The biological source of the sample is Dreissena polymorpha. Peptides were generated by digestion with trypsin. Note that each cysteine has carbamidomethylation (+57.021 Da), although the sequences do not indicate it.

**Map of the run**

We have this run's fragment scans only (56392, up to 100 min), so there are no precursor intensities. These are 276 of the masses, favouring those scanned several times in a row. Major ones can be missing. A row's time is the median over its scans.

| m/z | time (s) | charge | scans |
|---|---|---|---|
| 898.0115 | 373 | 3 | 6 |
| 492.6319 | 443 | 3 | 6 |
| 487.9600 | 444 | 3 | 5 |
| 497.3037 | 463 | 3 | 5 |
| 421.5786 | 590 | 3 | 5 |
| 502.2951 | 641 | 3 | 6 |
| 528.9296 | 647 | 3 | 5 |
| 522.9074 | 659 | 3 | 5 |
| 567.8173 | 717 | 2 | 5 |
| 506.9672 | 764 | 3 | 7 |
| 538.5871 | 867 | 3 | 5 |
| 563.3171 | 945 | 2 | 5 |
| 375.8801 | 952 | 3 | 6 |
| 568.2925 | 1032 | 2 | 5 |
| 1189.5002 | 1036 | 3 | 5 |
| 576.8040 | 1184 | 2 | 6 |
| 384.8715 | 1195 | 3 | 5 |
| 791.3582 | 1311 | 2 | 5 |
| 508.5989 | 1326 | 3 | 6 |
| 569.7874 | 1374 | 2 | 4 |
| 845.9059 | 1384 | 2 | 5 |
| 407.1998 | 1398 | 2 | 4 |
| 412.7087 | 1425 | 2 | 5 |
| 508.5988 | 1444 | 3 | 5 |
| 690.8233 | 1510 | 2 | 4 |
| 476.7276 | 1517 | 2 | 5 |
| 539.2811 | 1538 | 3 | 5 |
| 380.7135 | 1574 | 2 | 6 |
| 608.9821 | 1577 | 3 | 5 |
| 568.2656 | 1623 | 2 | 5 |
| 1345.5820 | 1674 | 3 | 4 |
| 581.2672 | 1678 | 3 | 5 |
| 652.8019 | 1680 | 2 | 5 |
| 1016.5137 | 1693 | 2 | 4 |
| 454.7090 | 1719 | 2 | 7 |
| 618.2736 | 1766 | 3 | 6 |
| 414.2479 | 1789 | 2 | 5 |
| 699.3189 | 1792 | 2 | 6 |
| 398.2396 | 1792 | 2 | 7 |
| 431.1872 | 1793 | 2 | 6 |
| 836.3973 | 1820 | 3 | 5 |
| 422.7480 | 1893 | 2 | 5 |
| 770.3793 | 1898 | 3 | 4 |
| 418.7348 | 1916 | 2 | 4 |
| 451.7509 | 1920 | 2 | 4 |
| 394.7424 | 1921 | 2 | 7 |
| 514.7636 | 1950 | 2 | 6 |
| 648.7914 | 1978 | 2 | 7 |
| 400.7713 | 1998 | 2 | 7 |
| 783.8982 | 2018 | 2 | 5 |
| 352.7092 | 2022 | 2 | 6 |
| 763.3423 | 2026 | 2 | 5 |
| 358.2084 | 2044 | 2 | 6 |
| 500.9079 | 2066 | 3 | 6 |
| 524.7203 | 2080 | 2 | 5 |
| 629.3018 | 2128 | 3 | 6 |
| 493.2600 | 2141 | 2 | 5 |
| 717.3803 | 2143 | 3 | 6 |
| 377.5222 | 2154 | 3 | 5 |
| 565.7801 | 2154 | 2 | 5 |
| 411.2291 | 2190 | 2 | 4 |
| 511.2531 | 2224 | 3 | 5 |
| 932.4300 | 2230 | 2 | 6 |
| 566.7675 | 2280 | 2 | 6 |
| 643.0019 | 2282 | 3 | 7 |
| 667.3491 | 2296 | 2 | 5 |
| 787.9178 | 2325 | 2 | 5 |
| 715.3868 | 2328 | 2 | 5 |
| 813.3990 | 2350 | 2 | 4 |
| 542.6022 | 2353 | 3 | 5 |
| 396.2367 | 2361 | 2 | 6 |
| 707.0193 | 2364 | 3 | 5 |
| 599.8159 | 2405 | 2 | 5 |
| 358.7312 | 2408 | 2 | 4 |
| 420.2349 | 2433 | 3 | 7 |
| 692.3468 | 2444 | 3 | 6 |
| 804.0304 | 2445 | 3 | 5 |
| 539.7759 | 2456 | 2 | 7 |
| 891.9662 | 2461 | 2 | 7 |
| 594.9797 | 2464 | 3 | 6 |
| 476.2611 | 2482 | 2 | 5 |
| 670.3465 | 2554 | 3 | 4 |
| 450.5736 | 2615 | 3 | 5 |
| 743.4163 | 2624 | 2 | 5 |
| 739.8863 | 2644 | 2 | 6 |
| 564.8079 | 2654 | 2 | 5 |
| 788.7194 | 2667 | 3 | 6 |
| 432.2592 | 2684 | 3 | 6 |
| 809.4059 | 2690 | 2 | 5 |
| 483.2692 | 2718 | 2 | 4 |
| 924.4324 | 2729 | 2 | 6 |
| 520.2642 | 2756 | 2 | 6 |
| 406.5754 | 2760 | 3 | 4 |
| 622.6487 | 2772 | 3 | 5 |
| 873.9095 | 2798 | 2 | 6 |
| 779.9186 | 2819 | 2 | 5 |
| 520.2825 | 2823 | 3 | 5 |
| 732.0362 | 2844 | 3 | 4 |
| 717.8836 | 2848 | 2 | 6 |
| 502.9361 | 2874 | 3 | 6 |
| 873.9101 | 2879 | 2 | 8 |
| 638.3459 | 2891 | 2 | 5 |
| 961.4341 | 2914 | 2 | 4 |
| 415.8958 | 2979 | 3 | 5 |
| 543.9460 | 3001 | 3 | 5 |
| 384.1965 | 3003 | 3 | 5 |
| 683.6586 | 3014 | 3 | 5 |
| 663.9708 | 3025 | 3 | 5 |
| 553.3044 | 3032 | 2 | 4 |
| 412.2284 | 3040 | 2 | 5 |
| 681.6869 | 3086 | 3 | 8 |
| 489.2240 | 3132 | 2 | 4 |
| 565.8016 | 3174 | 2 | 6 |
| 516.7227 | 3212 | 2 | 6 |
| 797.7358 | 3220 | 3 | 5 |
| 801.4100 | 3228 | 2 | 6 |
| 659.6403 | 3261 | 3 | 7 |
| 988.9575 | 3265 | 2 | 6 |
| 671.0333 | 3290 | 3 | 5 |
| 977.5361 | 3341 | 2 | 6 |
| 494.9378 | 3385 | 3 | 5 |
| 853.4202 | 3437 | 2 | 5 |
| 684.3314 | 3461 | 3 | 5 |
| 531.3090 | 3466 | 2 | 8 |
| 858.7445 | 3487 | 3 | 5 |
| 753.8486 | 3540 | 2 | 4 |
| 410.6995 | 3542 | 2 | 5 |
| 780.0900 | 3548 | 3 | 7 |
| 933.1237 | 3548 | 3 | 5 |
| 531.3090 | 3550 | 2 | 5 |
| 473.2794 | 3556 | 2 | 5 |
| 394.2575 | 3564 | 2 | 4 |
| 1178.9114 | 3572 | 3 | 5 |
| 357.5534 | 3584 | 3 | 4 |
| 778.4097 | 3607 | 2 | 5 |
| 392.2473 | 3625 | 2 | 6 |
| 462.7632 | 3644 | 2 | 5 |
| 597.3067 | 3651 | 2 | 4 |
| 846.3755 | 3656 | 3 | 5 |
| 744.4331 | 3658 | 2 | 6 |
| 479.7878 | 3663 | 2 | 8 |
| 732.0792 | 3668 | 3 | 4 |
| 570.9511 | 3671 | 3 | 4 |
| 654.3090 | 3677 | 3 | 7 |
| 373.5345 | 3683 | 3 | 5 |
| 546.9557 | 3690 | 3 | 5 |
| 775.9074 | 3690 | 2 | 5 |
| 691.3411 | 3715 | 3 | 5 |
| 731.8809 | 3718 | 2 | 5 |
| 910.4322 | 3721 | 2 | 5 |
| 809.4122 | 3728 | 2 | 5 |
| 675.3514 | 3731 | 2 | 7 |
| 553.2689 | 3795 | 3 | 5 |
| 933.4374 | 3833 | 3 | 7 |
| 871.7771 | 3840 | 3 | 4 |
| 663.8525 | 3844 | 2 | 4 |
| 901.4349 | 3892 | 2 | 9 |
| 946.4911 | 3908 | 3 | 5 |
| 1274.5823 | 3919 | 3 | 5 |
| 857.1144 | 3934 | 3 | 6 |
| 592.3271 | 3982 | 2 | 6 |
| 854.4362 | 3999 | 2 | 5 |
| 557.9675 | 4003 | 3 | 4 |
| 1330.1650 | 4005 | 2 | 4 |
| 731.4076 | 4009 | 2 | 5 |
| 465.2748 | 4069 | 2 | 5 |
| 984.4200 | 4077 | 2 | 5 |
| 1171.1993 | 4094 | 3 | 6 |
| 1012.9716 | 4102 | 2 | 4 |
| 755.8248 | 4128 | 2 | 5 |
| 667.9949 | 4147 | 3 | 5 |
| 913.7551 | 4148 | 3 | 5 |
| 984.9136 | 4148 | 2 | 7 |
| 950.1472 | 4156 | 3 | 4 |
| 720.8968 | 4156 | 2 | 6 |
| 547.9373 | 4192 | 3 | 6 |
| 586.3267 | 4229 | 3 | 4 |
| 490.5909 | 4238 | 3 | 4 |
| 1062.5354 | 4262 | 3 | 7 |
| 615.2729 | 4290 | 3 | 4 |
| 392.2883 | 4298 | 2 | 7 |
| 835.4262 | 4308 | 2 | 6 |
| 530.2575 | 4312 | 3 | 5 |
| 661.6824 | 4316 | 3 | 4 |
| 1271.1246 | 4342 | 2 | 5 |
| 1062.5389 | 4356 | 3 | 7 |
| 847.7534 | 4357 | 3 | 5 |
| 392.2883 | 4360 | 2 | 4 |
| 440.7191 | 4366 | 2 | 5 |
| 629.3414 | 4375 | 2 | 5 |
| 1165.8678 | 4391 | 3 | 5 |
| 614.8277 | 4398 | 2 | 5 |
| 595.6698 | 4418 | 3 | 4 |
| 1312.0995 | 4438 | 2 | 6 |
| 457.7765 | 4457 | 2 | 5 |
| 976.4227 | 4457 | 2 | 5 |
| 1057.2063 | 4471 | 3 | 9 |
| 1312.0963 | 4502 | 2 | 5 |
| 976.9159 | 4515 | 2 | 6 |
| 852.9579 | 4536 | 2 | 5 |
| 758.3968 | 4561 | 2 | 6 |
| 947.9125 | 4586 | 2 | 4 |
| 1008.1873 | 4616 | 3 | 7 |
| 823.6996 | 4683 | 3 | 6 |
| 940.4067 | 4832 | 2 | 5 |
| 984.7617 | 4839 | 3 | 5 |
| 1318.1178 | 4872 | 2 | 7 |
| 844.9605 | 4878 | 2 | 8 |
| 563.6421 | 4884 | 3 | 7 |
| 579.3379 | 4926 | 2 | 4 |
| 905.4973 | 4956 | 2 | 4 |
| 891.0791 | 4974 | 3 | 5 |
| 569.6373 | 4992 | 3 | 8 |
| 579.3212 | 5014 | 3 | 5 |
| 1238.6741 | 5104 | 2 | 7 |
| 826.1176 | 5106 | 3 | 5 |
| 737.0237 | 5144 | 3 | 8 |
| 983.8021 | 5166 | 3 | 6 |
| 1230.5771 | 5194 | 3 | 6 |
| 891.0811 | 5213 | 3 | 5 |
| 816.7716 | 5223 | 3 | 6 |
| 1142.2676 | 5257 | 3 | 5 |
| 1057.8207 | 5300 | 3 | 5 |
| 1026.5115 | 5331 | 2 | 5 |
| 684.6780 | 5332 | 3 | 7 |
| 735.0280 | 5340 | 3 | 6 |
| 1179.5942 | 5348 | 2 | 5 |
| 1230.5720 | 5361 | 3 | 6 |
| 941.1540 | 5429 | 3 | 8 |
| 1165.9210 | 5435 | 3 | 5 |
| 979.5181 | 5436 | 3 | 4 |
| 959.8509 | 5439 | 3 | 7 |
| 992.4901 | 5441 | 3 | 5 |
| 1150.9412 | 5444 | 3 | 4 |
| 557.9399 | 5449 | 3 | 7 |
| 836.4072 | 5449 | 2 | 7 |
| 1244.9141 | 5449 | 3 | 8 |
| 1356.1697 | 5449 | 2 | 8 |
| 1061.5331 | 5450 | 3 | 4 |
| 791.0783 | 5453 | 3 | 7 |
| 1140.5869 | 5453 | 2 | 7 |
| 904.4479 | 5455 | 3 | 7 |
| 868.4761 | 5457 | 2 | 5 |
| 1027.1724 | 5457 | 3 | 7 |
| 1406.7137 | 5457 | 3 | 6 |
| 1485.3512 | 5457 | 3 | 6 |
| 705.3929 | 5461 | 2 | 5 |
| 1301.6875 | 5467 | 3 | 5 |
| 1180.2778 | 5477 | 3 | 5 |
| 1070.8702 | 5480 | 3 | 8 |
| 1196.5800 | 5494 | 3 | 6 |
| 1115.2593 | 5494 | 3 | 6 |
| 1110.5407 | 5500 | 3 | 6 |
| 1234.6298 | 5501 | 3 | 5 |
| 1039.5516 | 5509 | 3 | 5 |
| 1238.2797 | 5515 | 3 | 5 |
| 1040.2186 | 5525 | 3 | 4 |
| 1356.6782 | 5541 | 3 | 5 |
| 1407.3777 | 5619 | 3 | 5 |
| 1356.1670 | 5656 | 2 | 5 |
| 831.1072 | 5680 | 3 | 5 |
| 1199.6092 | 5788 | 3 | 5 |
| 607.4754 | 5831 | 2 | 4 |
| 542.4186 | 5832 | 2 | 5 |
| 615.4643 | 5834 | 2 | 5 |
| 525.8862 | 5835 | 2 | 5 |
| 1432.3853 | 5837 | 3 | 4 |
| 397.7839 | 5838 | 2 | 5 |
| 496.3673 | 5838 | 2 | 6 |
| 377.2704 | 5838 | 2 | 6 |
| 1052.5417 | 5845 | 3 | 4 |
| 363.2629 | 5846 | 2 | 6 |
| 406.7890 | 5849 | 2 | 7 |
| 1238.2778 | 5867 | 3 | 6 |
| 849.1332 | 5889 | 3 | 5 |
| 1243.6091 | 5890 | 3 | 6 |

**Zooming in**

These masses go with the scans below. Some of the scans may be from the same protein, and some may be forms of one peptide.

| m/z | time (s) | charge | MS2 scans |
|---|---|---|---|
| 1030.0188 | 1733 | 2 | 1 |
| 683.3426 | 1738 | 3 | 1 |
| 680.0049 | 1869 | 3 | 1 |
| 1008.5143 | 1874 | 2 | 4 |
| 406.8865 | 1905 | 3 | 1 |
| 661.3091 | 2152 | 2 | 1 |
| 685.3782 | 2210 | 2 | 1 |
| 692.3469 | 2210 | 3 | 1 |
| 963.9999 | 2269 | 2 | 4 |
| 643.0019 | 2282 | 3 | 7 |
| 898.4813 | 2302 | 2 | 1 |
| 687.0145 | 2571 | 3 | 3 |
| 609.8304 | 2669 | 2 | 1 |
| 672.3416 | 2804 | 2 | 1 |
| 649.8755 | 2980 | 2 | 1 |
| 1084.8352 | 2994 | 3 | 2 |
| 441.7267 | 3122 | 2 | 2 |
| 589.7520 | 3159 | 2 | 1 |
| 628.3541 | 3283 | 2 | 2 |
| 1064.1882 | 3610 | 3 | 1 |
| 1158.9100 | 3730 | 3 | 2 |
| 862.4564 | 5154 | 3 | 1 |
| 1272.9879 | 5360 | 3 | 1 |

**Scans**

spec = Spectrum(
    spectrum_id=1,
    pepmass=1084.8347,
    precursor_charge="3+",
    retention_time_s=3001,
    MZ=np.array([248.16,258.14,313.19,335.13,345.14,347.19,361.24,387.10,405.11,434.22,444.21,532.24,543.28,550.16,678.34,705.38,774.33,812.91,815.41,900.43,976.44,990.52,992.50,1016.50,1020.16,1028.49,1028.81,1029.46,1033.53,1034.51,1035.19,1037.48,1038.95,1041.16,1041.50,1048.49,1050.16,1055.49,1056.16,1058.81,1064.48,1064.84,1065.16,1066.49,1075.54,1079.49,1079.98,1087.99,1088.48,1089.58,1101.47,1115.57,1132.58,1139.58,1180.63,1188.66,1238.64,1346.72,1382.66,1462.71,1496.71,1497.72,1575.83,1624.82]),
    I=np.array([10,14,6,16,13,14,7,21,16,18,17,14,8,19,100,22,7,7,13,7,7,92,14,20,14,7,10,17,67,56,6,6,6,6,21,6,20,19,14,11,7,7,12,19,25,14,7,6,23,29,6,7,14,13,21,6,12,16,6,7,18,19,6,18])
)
Likeliest peptide: (+42.01)-MCDSYKEHKM(+15.99)ATHTQGTVVPSKPFSAEK - 0.75; or (+42.01)-M(+15.99)CDSYKEHKMATHTQGTVVPSKPFSAEK - 0.10
Localization is not certain.
Peak labels for the first candidate:
347.19  y(3)
434.22  y(4)
678.34  y(6)
990.52  y(9)
1089.58  y(10)
1188.66  y(11)
1346.72  y(13)
1575.83  y(15)
1016.50  y(19)^2
258.14  y(2)-H2O
313.19  int. PSK
532.24  int. PFSAE

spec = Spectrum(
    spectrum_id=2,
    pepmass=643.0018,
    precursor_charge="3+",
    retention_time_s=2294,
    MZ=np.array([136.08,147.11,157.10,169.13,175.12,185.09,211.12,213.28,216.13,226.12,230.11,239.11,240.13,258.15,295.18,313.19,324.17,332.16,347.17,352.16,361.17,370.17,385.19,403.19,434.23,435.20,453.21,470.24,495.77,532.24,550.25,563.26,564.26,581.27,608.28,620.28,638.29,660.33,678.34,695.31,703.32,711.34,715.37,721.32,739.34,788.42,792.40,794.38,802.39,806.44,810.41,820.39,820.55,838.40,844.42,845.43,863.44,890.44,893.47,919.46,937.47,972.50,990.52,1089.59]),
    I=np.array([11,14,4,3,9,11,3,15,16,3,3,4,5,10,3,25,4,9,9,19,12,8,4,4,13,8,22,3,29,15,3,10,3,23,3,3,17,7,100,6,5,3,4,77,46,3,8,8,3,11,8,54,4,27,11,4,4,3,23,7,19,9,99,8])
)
Likeliest peptide: (+42.01)-ATHTQGTVVPSKPFSAEK - 0.99
Peak labels:
147.11  y(1)
434.23  y(4)
678.34  y(6)
806.44  y(7)
893.47  y(8)
990.52  y(9)
495.77  y(9)^2
1089.59  y(10)
788.42  y(15)^2
352.16  b(3)
453.21  b(4)
581.27  b(5)
638.29  b(6)
739.34  b(7)
370.17  b(7)^2
838.40  b(8)
937.47  b(9)
258.15  y(2)-H2O
660.33  y(6)-H2O
972.50  y(9)-H2O
435.20  b(4)-H2O
563.26  b(5)-H2O
620.28  b(6)-H2O
721.32  b(7)-H2O
361.17  b(7)-H2O^2
820.39  b(8)-H2O
919.46  b(9)-H2O
324.17  a(3)
711.34  a(7)
810.41  a(8)
157.10  int. PS-CO
185.09  int. PS
211.12  int. TH-CO
216.13  int. SK
230.11  int. TQ
239.11  int. TH
295.18  int. PSK-H2O
313.19  int. PSK
332.16  int. PFS
403.19  int. PFSA
532.24  int. PFSAE

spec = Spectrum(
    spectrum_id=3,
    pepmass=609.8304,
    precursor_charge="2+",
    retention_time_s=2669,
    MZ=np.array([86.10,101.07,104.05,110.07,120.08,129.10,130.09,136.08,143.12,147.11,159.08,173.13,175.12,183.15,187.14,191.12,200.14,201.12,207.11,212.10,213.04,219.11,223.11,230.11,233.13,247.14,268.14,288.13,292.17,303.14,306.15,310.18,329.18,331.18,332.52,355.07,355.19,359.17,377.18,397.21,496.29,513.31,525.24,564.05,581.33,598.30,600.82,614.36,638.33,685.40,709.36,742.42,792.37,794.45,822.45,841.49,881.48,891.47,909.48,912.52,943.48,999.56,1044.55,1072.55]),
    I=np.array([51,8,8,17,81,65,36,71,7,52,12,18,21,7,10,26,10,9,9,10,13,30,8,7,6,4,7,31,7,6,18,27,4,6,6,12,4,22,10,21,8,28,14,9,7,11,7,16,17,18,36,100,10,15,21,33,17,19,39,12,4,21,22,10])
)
Likeliest peptide: (-17.03)-QRQEIALSYK - 0.99
Peak labels:
147.11  y(1)
310.18  y(2)
397.21  y(3)
581.33  y(5)
268.14  b(2)
525.24  b(4)
638.33  b(5)
709.36  b(6)
355.19  b(6)^2
822.45  b(7)
909.48  b(8)
1072.55  b(9)
129.10  y(1)-H2O
130.09  y(1)-NH3
292.17  y(2)-H2O
891.47  b(8)-H2O
794.45  a(7)
1044.55  a(9)
600.82  parent-H2O^2
86.10  immonium L/I
101.07  immonium Q
136.08  immonium Y
Likely interfering peptide: FASAVGATPIAGR (2+, m/z 609.34): y(1) 175.12, b(2) 219.11, b(3) 306.15, b(4) 377.18, y(5) 513.31, y(6) 614.36, y(7) 685.40, y(8) 742.42, y(9) 841.49, y(10) 912.52, y(11) 999.56

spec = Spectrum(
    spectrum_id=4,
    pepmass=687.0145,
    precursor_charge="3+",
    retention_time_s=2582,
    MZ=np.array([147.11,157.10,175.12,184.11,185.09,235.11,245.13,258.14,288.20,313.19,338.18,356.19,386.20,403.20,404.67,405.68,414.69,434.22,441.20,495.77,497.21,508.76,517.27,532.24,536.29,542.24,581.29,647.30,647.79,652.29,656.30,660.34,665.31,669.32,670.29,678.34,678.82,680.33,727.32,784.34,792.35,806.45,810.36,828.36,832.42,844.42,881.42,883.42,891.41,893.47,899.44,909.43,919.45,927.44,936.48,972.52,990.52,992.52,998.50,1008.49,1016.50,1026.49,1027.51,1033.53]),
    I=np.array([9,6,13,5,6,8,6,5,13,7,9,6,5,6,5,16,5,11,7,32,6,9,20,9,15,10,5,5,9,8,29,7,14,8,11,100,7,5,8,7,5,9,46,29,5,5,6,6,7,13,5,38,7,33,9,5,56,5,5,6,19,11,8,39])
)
Against scan 2, the neutral mass is about 132.04 Da heavier. The peaks in common include that scan's y(1), y(4) and y(6).
Likeliest peptide: MATHTQGTVVPSK(+43.01)PFSAEK - 0.90
Peak labels:
147.11  y(1)
434.22  y(4)
581.29  y(5)
678.34  y(6)
936.48  y(8)
1033.53  y(9)
517.27  y(9)^2
441.20  b(4)
542.24  b(5)
670.29  b(6)
727.32  b(7)
828.36  b(8)
414.69  b(8)^2
927.44  b(9)
1026.49  b(10)
258.14  y(2)-H2O
660.34  y(6)-H2O
832.42  y(7)-NH3
919.45  y(8)-NH3
1016.50  y(9)-NH3
508.76  y(9)-NH3^2
652.29  b(6)-H2O
810.36  b(8)-H2O
405.68  b(8)-H2O^2
909.43  b(9)-H2O
1008.49  b(10)-H2O
899.44  a(9)
998.50  a(10)
157.10  int. PS-CO
185.09  int. PS
235.11  int. FS
245.13  int. PF
338.18  int. PSK(+43.01)-H2O
356.19  int. PSK(+43.01)
386.20  int. QGTV
403.20  int. PFSA
532.24  int. PFSAE

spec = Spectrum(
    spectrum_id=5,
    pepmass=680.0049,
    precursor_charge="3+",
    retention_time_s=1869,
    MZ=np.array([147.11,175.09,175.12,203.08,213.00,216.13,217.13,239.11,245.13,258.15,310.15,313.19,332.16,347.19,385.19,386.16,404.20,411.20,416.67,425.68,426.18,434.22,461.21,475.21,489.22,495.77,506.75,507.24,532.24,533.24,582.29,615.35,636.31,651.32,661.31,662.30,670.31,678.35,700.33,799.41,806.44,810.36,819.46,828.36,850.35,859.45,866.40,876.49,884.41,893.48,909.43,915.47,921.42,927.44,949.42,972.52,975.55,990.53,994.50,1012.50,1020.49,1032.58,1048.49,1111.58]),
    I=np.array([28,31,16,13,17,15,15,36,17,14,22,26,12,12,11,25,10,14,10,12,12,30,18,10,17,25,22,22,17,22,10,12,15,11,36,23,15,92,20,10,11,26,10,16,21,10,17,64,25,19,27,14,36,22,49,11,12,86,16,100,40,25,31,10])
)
Likeliest peptide: unassigned

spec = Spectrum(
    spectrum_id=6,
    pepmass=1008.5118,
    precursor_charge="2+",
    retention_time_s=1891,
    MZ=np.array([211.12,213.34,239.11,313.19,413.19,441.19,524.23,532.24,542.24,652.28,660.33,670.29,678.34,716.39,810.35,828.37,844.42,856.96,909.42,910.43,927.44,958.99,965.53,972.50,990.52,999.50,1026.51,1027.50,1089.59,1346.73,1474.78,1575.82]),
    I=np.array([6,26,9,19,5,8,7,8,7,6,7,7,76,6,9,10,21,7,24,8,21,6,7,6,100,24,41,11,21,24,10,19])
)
Compared with scan 4, the neutral mass is about 43.01 Da lighter. The peaks in common include scan 4's b(4), b(5), b(6), b(8), b(9), b(10) and y(6). Moved by the same mass: that scan's y(9) to 990.52.
Likeliest peptide: MATHTQGTVVPSKPFSAEK - 0.90
Peak labels:
678.34  y(6)
990.52  y(9)
1089.59  y(10)
1346.73  y(13)
1474.78  y(14)
1575.82  y(15)
856.96  y(16)^2
441.19  b(4)
542.24  b(5)
670.29  b(6)
828.37  b(8)
927.44  b(9)
1026.51  b(10)
660.33  y(6)-H2O
972.50  y(9)-H2O
524.23  b(5)-H2O
652.28  b(6)-H2O
810.35  b(8)-H2O
909.42  b(9)-H2O
999.50  parent-H2O^2
211.12  int. TH-CO
239.11  int. TH
313.19  int. PSK
532.24  int. PFSAE

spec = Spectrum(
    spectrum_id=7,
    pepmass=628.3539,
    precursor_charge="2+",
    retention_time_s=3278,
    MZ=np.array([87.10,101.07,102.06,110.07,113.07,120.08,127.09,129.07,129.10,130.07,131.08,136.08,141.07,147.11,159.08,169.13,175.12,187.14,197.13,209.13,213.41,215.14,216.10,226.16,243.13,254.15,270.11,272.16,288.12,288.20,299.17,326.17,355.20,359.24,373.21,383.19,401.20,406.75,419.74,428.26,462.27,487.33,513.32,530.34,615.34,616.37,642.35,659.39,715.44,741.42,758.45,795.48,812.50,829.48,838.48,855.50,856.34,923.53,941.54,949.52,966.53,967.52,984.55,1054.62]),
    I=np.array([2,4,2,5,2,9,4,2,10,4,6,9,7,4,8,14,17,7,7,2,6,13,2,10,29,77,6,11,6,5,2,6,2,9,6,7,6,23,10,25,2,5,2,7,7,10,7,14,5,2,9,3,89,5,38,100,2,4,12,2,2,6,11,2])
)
Likeliest peptide: QGLQTLPETLR - 0.45
Peak labels:
175.12  y(1)
288.20  y(2)
615.34  y(5)
829.48  y(7)
299.17  b(3)
101.07  a(1)
102.06  immonium E

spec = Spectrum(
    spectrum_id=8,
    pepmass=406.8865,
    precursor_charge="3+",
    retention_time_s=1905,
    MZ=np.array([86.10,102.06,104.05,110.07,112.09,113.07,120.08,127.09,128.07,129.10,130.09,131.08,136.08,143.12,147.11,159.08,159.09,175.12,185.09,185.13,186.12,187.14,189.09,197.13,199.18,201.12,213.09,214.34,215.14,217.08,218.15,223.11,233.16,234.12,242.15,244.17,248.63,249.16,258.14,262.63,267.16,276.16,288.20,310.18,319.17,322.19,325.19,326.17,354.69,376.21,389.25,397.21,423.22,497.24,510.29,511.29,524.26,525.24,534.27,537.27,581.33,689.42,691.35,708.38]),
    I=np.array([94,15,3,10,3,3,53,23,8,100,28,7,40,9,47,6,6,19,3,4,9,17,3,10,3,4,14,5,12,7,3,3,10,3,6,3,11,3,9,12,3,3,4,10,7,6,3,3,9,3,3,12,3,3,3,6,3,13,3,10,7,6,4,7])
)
Same neutral mass as scan 3, in a different charge state, but 13 min earlier. The peaks in common include scan 3's b(4), y(1), y(2), y(3) and y(5).
Likeliest peptide: (-17.03)-QRQEIALSYK - 0.99
Peak labels:
147.11  y(1)
310.18  y(2)
397.21  y(3)
510.29  y(4)
581.33  y(5)
525.24  b(4)
129.10  y(1)-H2O
130.09  y(1)-NH3
691.35  b(6)-H2O
497.24  a(4)
86.10  immonium L/I
102.06  immonium E
112.09  immonium R-NH3
136.08  immonium Y

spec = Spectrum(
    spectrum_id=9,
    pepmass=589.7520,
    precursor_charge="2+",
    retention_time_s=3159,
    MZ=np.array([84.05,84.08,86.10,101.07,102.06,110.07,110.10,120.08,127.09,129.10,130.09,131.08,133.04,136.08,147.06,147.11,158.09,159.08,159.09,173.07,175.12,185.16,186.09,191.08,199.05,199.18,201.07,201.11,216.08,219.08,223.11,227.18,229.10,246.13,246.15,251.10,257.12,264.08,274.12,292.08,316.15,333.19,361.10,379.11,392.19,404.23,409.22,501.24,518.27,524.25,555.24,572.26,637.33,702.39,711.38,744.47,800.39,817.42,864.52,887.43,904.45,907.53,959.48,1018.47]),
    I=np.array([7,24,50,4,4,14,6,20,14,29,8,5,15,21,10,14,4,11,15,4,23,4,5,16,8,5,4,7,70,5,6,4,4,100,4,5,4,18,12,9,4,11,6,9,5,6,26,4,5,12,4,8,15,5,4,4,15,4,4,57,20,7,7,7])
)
Likeliest peptide: CMSYLDYAR - 0.99
Peak labels:
175.12  y(1)
246.15  y(2)
409.22  y(3)
524.25  y(4)
637.33  y(5)
800.39  y(6)
887.43  y(7)
1018.47  y(8)
292.08  b(2)
379.11  b(3)
158.09  y(1)-NH3
361.10  b(3)-H2O
133.04  a(1)
264.08  a(2)
555.24  int. YLDY
86.10  immonium L/I
136.08  immonium Y

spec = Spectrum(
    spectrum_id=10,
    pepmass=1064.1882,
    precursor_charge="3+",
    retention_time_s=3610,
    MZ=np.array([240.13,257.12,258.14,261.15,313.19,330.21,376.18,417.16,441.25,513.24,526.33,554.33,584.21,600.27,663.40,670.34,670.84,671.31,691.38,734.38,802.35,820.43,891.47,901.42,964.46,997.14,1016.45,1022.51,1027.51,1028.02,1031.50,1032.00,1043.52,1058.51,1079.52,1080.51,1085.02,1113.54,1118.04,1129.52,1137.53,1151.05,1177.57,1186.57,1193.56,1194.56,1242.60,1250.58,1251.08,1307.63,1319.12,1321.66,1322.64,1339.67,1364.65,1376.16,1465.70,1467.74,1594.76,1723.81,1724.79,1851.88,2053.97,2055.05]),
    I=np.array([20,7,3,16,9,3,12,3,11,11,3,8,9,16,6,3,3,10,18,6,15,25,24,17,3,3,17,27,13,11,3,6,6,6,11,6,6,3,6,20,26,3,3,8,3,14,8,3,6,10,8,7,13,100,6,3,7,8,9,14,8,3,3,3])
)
Likeliest peptide: LAQQLHEAMDGLGTEEKPIIDVMASHDNK - 0.99
Peak labels:
261.15  y(2)
376.18  y(3)
513.24  y(4)
257.12  y(4)^2
600.27  y(5)
671.31  y(6)
802.35  y(7)
901.42  y(8)
1016.45  y(9)
1129.52  y(10)
1242.60  y(11)
1339.67  y(12)
670.34  y(12)^2
1467.74  y(13)
734.38  y(13)^2
1027.51  y(19)^2
1085.02  y(20)^2
1250.58  y(23)^2
1319.12  y(24)^2
313.19  b(3)
441.25  b(4)
554.33  b(5)
691.38  b(6)
820.43  b(7)
891.47  b(8)
1022.51  b(9)
1137.53  b(10)
1194.56  b(11)
1307.63  b(12)
1364.65  b(13)
1465.70  b(14)
1594.76  b(15)
1723.81  b(16)
1851.88  b(17)
1031.50  b(19)^2
1321.66  y(12)-H2O
1322.64  y(12)-NH3
1177.57  y(22)-NH3^2
526.33  a(5)
663.40  a(6)
1058.51  parent-NH3^3
240.13  int. EK-H2O
258.14  int. EK
417.16  int. GTEE
1032.00  b(19)^2 13C
1251.08  y(23)^2 13C

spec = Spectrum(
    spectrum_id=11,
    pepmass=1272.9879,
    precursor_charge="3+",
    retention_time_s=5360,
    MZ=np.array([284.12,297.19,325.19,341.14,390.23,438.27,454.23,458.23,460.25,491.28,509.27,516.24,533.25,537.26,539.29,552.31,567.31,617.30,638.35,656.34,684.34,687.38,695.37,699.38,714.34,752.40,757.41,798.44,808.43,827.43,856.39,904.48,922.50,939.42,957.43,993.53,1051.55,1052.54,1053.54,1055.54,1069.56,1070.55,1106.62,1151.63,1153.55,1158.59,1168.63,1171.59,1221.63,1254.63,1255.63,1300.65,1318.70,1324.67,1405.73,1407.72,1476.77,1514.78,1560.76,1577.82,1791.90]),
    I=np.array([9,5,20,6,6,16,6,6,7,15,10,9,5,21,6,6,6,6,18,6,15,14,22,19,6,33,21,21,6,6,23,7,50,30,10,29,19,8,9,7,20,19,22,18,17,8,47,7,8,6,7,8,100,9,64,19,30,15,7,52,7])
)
Likeliest peptide: EAGLPAGVINFVPADGPVFGDTITASPDLAGINFTGSVK with an M+2 precursor - 0.90
Peak labels:
390.23  y(4)
491.28  y(5)
638.35  y(6)
752.40  y(7)
993.53  y(10)
1106.62  y(11)
1221.63  y(12)
1318.70  y(13)
1405.73  y(14)
1476.77  y(15)
1577.82  y(16)
539.29  b(6)
695.37  b(8)
922.50  b(10)
1069.56  b(11)
1168.63  b(12)
904.48  b(10)-H2O
1051.55  b(11)-H2O
1052.54  b(11)-NH3
284.12  int. PAD
325.19  int. PAGV
341.14  int. PADG
438.27  int. PAGVI
454.23  int. PDLAG
516.24  int. PVFGD
537.26  int. PADGPV
617.30  int. PVFGDT
1053.54  b(11)-NH3 13C

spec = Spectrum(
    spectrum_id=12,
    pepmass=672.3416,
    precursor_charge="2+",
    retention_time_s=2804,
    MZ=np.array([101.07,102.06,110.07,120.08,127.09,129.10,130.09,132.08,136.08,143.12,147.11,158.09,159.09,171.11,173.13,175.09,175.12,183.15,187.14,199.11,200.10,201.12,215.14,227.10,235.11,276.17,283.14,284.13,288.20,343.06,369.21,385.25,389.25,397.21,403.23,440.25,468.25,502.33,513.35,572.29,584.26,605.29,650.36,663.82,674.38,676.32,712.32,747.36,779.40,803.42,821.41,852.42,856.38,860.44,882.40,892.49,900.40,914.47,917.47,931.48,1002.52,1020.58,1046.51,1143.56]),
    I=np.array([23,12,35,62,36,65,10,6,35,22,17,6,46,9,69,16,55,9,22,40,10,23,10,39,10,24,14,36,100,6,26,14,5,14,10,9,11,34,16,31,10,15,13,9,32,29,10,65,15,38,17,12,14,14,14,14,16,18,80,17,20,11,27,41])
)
Likeliest peptide: TVPEGLAASDDIR - 0.99
Peak labels:
175.12  y(1)
288.20  y(2)
403.23  y(3)
605.29  y(5)
676.32  y(6)
747.36  y(7)
860.44  y(8)
917.47  y(9)
1046.51  y(10)
1143.56  y(11)
572.29  y(11)^2
201.12  b(2)
158.09  y(1)-NH3
173.13  a(2)
284.13  int. PEG
397.21  int. PEGL
468.25  int. PEGLA
102.06  immonium E

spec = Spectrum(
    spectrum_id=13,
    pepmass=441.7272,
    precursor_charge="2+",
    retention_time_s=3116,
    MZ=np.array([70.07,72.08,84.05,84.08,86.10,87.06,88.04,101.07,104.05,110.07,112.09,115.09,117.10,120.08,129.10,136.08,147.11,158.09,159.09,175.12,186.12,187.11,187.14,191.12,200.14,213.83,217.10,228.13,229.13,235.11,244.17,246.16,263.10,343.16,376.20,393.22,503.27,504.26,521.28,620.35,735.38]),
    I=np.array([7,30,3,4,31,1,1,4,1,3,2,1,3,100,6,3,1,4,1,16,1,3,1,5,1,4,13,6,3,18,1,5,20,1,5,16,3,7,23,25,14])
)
Likeliest peptide: FDVQFAR - 0.99
Peak labels:
175.12  y(1)
246.16  y(2)
393.22  y(3)
521.28  y(4)
620.35  y(5)
735.38  y(6)
263.10  b(2)
158.09  y(1)-NH3
229.13  y(2)-NH3
376.20  y(3)-NH3
503.27  y(4)-H2O
504.26  y(4)-NH3
235.11  a(2)
200.14  int. VQ-CO
228.13  int. VQ
343.16  int. DVQ
72.08  immonium V
84.05  immonium Q-NH3
88.04  immonium D
101.07  immonium Q
112.09  immonium R-NH3
120.08  immonium F

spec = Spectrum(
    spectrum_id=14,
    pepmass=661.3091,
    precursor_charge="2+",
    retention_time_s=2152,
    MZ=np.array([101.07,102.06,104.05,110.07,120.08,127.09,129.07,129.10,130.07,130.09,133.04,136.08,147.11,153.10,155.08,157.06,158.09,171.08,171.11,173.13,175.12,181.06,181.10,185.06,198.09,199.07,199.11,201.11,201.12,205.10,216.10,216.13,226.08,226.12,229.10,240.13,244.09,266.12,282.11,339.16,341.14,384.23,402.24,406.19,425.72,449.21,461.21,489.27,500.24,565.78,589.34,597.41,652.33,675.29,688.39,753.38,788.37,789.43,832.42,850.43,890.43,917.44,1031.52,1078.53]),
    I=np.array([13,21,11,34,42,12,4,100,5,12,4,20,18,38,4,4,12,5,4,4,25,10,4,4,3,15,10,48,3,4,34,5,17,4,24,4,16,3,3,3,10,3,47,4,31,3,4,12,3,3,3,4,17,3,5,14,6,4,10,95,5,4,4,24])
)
Likeliest peptide: NEPMPTYSPGTK - 0.99
Peak labels:
147.11  y(1)
402.24  y(4)
489.27  y(5)
652.33  y(6)
753.38  y(7)
850.43  y(8)
425.72  y(8)^2
1078.53  y(10)
244.09  b(2)
341.14  b(3)
129.10  y(1)-H2O
130.09  y(1)-NH3
384.23  y(4)-H2O
832.42  y(8)-H2O
226.08  b(2)-H2O
216.10  a(2)
127.09  int. PG-CO
155.08  int. PG
171.11  int. PT-CO
181.10  int. PT-H2O
199.11  int. PT
201.11  int. PM-CO
229.10  int. PM
102.06  immonium E
104.05  immonium M
136.08  immonium Y

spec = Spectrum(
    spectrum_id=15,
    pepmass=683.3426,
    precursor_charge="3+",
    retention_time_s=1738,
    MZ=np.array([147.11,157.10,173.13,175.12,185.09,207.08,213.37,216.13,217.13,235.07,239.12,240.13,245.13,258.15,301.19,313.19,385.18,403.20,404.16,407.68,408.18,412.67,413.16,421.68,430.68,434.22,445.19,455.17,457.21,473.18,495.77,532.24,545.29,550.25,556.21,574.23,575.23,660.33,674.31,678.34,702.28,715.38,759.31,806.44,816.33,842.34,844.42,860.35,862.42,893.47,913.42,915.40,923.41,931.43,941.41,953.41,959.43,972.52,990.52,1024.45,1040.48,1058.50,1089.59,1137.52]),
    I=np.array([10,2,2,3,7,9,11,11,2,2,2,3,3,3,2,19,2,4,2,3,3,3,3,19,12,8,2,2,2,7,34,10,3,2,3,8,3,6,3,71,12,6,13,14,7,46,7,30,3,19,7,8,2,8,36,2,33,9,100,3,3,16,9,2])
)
Compared with scan 6, the neutral mass is about 32.00 Da heavier. Recurring here: scan 6's y(6), y(9) and y(10). Shifted by that mass: scan 6's b(4) to 473.18, b(5) to 574.23, b(6) to 702.28, b(8) to 860.35, b(9) to 959.43.
Likeliest peptide: M(+31.99)ATHTQGTVVPSKPFSAEK - 0.85
Peak labels:
147.11  y(1)
434.22  y(4)
678.34  y(6)
806.44  y(7)
893.47  y(8)
990.52  y(9)
495.77  y(9)^2
1089.59  y(10)
545.29  y(10)^2
235.07  b(2)
473.18  b(4)
574.23  b(5)
702.28  b(6)
759.31  b(7)
860.35  b(8)
430.68  b(8)^2
959.43  b(9)
1058.50  b(10)
258.15  y(2)-H2O
660.33  y(6)-H2O
972.52  y(9)-H2O
455.17  b(4)-H2O
556.21  b(5)-H2O
842.34  b(8)-H2O
421.68  b(8)-H2O^2
941.41  b(9)-H2O
1040.48  b(10)-H2O
1137.52  b(11)-H2O
207.08  a(2)
445.19  a(4)
931.43  a(9)
157.10  int. PS-CO
185.09  int. PS
216.13  int. SK
217.13  int. PF-CO
239.12  int. TH
245.13  int. PF
313.19  int. PSK
403.20  int. PFSA
532.24  int. PFSAE

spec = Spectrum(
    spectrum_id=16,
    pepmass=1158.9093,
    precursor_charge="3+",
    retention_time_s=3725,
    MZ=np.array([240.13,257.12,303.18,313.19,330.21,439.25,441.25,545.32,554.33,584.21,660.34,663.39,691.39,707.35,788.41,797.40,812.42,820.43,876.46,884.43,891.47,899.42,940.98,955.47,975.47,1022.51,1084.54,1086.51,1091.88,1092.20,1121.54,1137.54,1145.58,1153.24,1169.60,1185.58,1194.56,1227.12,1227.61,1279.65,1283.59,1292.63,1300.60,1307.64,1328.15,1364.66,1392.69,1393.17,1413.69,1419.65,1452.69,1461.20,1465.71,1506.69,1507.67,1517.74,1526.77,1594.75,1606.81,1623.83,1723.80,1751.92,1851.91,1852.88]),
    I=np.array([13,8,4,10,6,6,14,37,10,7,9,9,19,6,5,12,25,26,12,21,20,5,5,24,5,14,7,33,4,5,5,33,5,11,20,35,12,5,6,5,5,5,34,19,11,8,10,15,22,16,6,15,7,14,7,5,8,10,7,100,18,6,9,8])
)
Relative to scan 10, the neutral mass is about 284.16 Da heavier. The peaks in common include that scan's b(9), b(10), b(11), b(12), b(13), b(14), b(15) and b(16). Shifted by that mass: scan 10's y(2) to 545.32 (y(4) here), y(3) to 660.34 (y(5) here), y(4) to 797.40 (y(6) here), y(5) to 884.43 (y(7) here), y(6) to 955.47 (y(8) here).
Likeliest peptide: LAQQLHEAMDGLGTEEKPIIDVMASHDNKQR - 0.99
Peak labels:
303.18  y(2)
545.32  y(4)
660.34  y(5)
797.40  y(6)
884.43  y(7)
955.47  y(8)
1086.51  y(9)
1185.58  y(10)
1300.60  y(11)
1413.69  y(12)
707.35  y(12)^2
1526.77  y(13)
1623.83  y(14)
812.42  y(14)^2
1751.92  y(15)
876.46  y(15)^2
940.98  y(16)^2
1084.54  y(19)^2
1169.60  y(21)^2
1292.63  y(23)^2
1328.15  y(24)^2
1461.20  y(26)^2
1517.74  y(27)^2
313.19  b(3)
441.25  b(4)
554.33  b(5)
691.39  b(6)
820.43  b(7)
891.47  b(8)
1022.51  b(9)
1137.54  b(10)
1194.56  b(11)
1307.64  b(12)
1364.66  b(13)
1465.71  b(14)
1594.75  b(15)
1723.80  b(16)
1145.58  b(21)^2
1283.59  y(11)-NH3
1606.81  y(14)-NH3
1452.69  y(26)-NH3^2
663.39  a(6)
1279.65  a(12)
1153.24  parent-NH3^3
257.12  int. QQ
439.25  int. PIID

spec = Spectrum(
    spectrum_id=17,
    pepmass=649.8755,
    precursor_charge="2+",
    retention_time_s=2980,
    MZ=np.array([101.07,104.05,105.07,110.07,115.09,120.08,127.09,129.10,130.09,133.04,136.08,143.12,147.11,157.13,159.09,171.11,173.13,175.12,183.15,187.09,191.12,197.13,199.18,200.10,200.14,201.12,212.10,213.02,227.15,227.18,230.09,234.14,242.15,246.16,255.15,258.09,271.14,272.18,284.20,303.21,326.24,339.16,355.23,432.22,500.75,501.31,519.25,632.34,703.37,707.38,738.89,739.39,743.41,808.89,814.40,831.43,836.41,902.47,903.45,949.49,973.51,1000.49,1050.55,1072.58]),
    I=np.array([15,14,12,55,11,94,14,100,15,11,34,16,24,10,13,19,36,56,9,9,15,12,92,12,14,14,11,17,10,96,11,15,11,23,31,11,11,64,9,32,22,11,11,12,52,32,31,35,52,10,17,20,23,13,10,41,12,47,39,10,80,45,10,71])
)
Likeliest peptide: IIVAAQAISGEAR - 0.99
Peak labels:
175.12  y(1)
246.16  y(2)
432.22  y(4)
519.25  y(5)
632.34  y(6)
703.37  y(7)
831.43  y(8)
902.47  y(9)
973.51  y(10)
1072.58  y(11)
227.18  b(2)
326.24  b(3)
814.40  y(8)-NH3
199.18  a(2)
242.15  int. VAA
271.14  int. AAQ
284.20  int. IVA
355.23  int. IVAA
101.07  immonium Q

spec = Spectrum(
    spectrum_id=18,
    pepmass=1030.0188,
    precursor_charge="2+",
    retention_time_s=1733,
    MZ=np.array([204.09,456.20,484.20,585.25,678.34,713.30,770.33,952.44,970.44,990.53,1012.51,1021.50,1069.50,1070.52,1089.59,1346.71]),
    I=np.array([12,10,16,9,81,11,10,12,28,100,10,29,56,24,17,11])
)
Likeliest peptide: (+43.01)-MATHTQGTVVPSKPFSAEK - 0.40
Peak labels:
678.34  y(6)
990.53  y(9)
1089.59  y(10)
1346.71  y(13)
484.20  b(4)
585.25  b(5)
713.30  b(6)
770.33  b(7)
970.44  b(9)
1069.50  b(10)
952.44  b(9)-H2O
456.20  a(4)
1021.50  parent-NH3^2

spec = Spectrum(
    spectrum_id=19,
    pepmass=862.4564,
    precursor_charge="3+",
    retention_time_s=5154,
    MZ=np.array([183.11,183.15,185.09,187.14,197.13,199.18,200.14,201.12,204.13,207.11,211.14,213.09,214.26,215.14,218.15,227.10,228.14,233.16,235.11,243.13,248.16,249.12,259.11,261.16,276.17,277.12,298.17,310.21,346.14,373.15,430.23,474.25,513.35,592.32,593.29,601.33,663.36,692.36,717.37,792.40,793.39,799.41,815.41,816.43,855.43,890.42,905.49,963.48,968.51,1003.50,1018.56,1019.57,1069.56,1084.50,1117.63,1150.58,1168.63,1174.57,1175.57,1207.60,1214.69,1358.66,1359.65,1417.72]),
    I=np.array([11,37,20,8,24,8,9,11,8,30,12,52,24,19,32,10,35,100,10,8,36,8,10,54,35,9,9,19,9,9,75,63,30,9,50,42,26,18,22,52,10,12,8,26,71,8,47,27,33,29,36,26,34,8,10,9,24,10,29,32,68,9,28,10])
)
Likeliest peptide: DKLFQEEIFGPIVTIYVYPDAK - 0.99
Peak labels:
218.15  y(2)
430.23  y(4)
593.29  y(5)
692.36  y(6)
855.43  y(7)
968.51  y(8)
1069.56  y(9)
1168.63  y(10)
890.42  b(7)
1003.50  b(8)
1150.58  b(9)
1207.60  b(10)
1417.72  b(12)
200.14  y(2)-H2O
201.12  y(2)-NH3
227.10  b(2)-NH3
310.21  int. PIV

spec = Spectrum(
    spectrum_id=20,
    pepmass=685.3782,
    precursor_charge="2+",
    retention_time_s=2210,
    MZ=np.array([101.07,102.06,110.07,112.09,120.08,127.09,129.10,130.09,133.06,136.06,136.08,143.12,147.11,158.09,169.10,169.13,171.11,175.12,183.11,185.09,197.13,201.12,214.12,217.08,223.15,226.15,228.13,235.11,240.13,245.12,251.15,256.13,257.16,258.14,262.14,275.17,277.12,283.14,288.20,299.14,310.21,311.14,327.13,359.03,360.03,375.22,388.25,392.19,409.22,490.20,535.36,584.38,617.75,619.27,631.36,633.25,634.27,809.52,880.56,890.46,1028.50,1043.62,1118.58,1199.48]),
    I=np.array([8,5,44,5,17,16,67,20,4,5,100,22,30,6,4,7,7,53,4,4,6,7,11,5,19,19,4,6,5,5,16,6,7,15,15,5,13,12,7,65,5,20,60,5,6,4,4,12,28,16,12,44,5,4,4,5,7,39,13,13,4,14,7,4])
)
Likeliest peptide: YYYAPKPVIQK - 0.99
Peak labels:
147.11  y(1)
275.17  y(2)
388.25  y(3)
584.38  y(5)
809.52  y(7)
880.56  y(8)
1043.62  y(9)
327.13  b(2)
490.20  b(3)
129.10  y(1)-H2O
130.09  y(1)-NH3
257.16  y(2)-H2O
258.14  y(2)-NH3
299.14  a(2)
169.10  int. AP
169.13  int. PV-CO
197.13  int. PV
226.15  int. PK
235.11  int. YA
310.21  int. PVI
535.36  int. PKPVI
101.07  immonium Q
136.08  immonium Y

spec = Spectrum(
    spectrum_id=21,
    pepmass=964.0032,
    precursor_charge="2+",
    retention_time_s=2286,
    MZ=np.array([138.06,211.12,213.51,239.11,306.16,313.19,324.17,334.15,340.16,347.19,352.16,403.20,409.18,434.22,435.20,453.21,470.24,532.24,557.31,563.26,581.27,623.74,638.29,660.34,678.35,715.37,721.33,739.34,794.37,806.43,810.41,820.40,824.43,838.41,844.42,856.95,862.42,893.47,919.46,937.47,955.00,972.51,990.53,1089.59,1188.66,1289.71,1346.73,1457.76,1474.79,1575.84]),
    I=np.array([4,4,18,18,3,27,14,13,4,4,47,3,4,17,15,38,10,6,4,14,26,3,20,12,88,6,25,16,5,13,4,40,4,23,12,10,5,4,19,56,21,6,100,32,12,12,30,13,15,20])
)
Same neutral mass as scan 2, at another charge and at about the same time. Shared peaks include that scan's b(8), b(9), y(4), y(6), y(7), y(8), y(9) and y(10).
Likeliest peptide: (+42.01)-ATHTQGTVVPSKPFSAEK - 0.99
Peak labels:
347.19  y(3)
434.22  y(4)
678.35  y(6)
806.43  y(7)
893.47  y(8)
990.53  y(9)
1089.59  y(10)
1188.66  y(11)
1289.71  y(12)
1474.79  y(14)
1575.84  y(15)
856.95  y(16)^2
352.16  b(3)
453.21  b(4)
581.27  b(5)
638.29  b(6)
739.34  b(7)
838.41  b(8)
937.47  b(9)
660.34  y(6)-H2O
972.51  y(9)-H2O
1457.76  y(14)-NH3
334.15  b(3)-H2O
435.20  b(4)-H2O
563.26  b(5)-H2O
721.33  b(7)-H2O
820.40  b(8)-H2O
919.46  b(9)-H2O
324.17  a(3)
810.41  a(8)
955.00  parent-H2O^2
211.12  int. TH-CO
239.11  int. TH
313.19  int. PSK
340.16  int. THT
403.20  int. PFSA
532.24  int. PFSAE
557.31  int. PSKPF

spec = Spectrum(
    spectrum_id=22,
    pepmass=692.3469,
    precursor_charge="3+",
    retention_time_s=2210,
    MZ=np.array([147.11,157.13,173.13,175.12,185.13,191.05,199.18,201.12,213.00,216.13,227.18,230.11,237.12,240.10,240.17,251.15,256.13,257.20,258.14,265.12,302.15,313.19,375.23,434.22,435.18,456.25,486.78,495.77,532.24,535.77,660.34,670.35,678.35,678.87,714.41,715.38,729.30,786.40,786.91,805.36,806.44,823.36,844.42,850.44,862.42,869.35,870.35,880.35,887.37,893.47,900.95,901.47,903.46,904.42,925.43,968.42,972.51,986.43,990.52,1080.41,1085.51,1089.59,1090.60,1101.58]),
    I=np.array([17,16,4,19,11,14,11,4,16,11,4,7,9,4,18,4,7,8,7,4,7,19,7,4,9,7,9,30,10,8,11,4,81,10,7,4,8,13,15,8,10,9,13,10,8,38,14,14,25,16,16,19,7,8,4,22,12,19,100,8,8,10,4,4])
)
Relative to scan 4, the neutral mass is about 16.00 Da heavier. The peaks in common include that scan's y(1), y(4) and y(6).
Likeliest peptide: (+43.01)-M(+15.99)ATHTQGTVVPSKPFSAEK - 0.85
Peak labels:
147.11  y(1)
434.22  y(4)
678.35  y(6)
806.44  y(7)
893.47  y(8)
990.52  y(9)
495.77  y(9)^2
1089.59  y(10)
191.05  b(1)
729.30  b(6)
887.37  b(8)
986.43  b(9)
1085.51  b(10)
258.14  y(2)-H2O
660.34  y(6)-H2O
972.51  y(9)-H2O
869.35  b(8)-H2O
870.35  b(8)-NH3
435.18  b(8)-H2O^2
968.42  b(9)-H2O
173.13  int. TV-CO
201.12  int. TV
216.13  int. SK
230.11  int. TQ
313.19  int. PSK
532.24  int. PFSAE

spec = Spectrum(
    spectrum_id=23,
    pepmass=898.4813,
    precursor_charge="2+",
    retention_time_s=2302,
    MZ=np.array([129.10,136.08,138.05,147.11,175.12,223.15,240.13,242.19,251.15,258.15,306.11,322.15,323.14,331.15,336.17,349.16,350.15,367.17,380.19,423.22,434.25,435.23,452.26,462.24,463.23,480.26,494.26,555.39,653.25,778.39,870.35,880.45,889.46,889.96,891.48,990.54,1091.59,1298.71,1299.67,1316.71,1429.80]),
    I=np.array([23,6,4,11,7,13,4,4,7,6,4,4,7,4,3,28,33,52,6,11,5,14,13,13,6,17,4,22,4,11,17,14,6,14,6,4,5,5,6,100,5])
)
Likeliest peptide: QTHIPQTVIQSSTVEK - 0.90
Peak labels:
147.11  y(1)
778.39  y(7)
891.48  y(8)
990.54  y(9)
1091.59  y(10)
1316.71  y(12)
1429.80  y(13)
367.17  b(3)
480.26  b(4)
129.10  y(1)-H2O
258.15  y(2)-H2O
1299.67  y(12)-NH3
349.16  b(3)-H2O
350.15  b(3)-NH3
462.24  b(4)-H2O
463.23  b(4)-NH3
452.26  a(4)
889.96  parent-NH3^2
223.15  int. HI-CO
251.15  int. HI

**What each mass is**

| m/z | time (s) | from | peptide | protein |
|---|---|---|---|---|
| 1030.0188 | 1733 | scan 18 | (+43.01)-MATHTQGTVVPSKPFSAEK (only a guess) | Annexin (A0A9D4R6A9), if the peptide is right |
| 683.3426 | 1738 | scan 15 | M(+31.99)ATHTQGTVVPSKPFSAEK | Annexin (A0A9D4R6A9) |
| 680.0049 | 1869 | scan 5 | unknown | - |
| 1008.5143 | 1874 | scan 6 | MATHTQGTVVPSKPFSAEK | Annexin (A0A9D4R6A9) |
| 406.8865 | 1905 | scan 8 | (-17.03)-QRQEIALSYK | Annexin (A0A9D4R6A9) |
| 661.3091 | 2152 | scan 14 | NEPMPTYSPGTK | Multifunctional fusion protein (A0A9D3Y1P5) |
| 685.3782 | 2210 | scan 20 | YYYAPKPVIQK | Multifunctional fusion protein (A0A9D3Y1P5) |
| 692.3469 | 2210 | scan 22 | (+43.01)-M(+15.99)ATHTQGTVVPSKPFSAEK | Annexin (A0A9D4R6A9) |
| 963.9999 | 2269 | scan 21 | (+42.01)-ATHTQGTVVPSKPFSAEK | Annexin (A0A9D4R6A9) |
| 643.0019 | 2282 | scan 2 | (+42.01)-ATHTQGTVVPSKPFSAEK | Annexin (A0A9D4R6A9) |
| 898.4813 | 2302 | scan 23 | QTHIPQTVIQSSTVEK | Beta-lactamase-related domain-containing protein (A0A9D4KDY5) |
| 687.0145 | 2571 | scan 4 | MATHTQGTVVPSK(+43.01)PFSAEK | Annexin (A0A9D4R6A9) |
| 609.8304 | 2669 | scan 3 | (-17.03)-QRQEIALSYK | Annexin (A0A9D4R6A9) |
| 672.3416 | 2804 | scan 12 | TVPEGLAASDDIR | Pre-mRNA-processing factor 19 (A0A9D4N2C9) |
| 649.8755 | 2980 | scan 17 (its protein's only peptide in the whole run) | IIVAAQAISGEAR | Translation initiation factor eIF2B subunit delta (A0A9D4S9P4) (rests on one peptide) |
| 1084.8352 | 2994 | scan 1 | (+42.01)-MCDSYKEHKM(+15.99)ATHTQGTVVPSKPFSAEK (site uncertain) | Annexin (A0A9D4R6A9) |
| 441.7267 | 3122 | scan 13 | FDVQFAR | Multifunctional fusion protein (A0A9D3Y1P5) |
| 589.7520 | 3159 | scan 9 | CMSYLDYAR | Multifunctional fusion protein (A0A9D3Y1P5) |
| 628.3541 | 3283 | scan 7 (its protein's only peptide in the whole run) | QGLQTLPETLR (only a guess) | Protoporphyrinogen oxidase (A0A9D4J4G0), if the peptide is right (rests on one peptide) |
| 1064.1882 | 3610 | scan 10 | LAQQLHEAMDGLGTEEKPIIDVMASHDNK | Annexin (A0A9D4R6A9) |
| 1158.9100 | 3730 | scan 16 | LAQQLHEAMDGLGTEEKPIIDVMASHDNKQR | Annexin (A0A9D4R6A9) |
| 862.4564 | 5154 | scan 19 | DKLFQEEIFGPIVTIYVYPDAK | Multifunctional fusion protein (A0A9D3Y1P5) |
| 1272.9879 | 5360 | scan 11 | EAGLPAGVINFVPADGPVFGDTITASPDLAGINFTGSVK with an M+2 precursor | Multifunctional fusion protein (A0A9D3Y1P5) |

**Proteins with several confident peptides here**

- Scans 1, 2, 3, 4, 6, 8, 10, 15, 16, 21 and 22: 6 peptides of Annexin (DPMN_098065, A0A9D4R6A9). These scans cover residues 1-67 of its 328 residues. Scan 18 may belong here too.
- Scans 9, 11, 13, 14, 19 and 20: 6 peptides of Multifunctional fusion protein (DPMN_190685, A0A9D3Y1P5). These scans cover residues 37-48, 97-107, 175-181, 255-293, 403-411 and 444-465 of its 585 residues.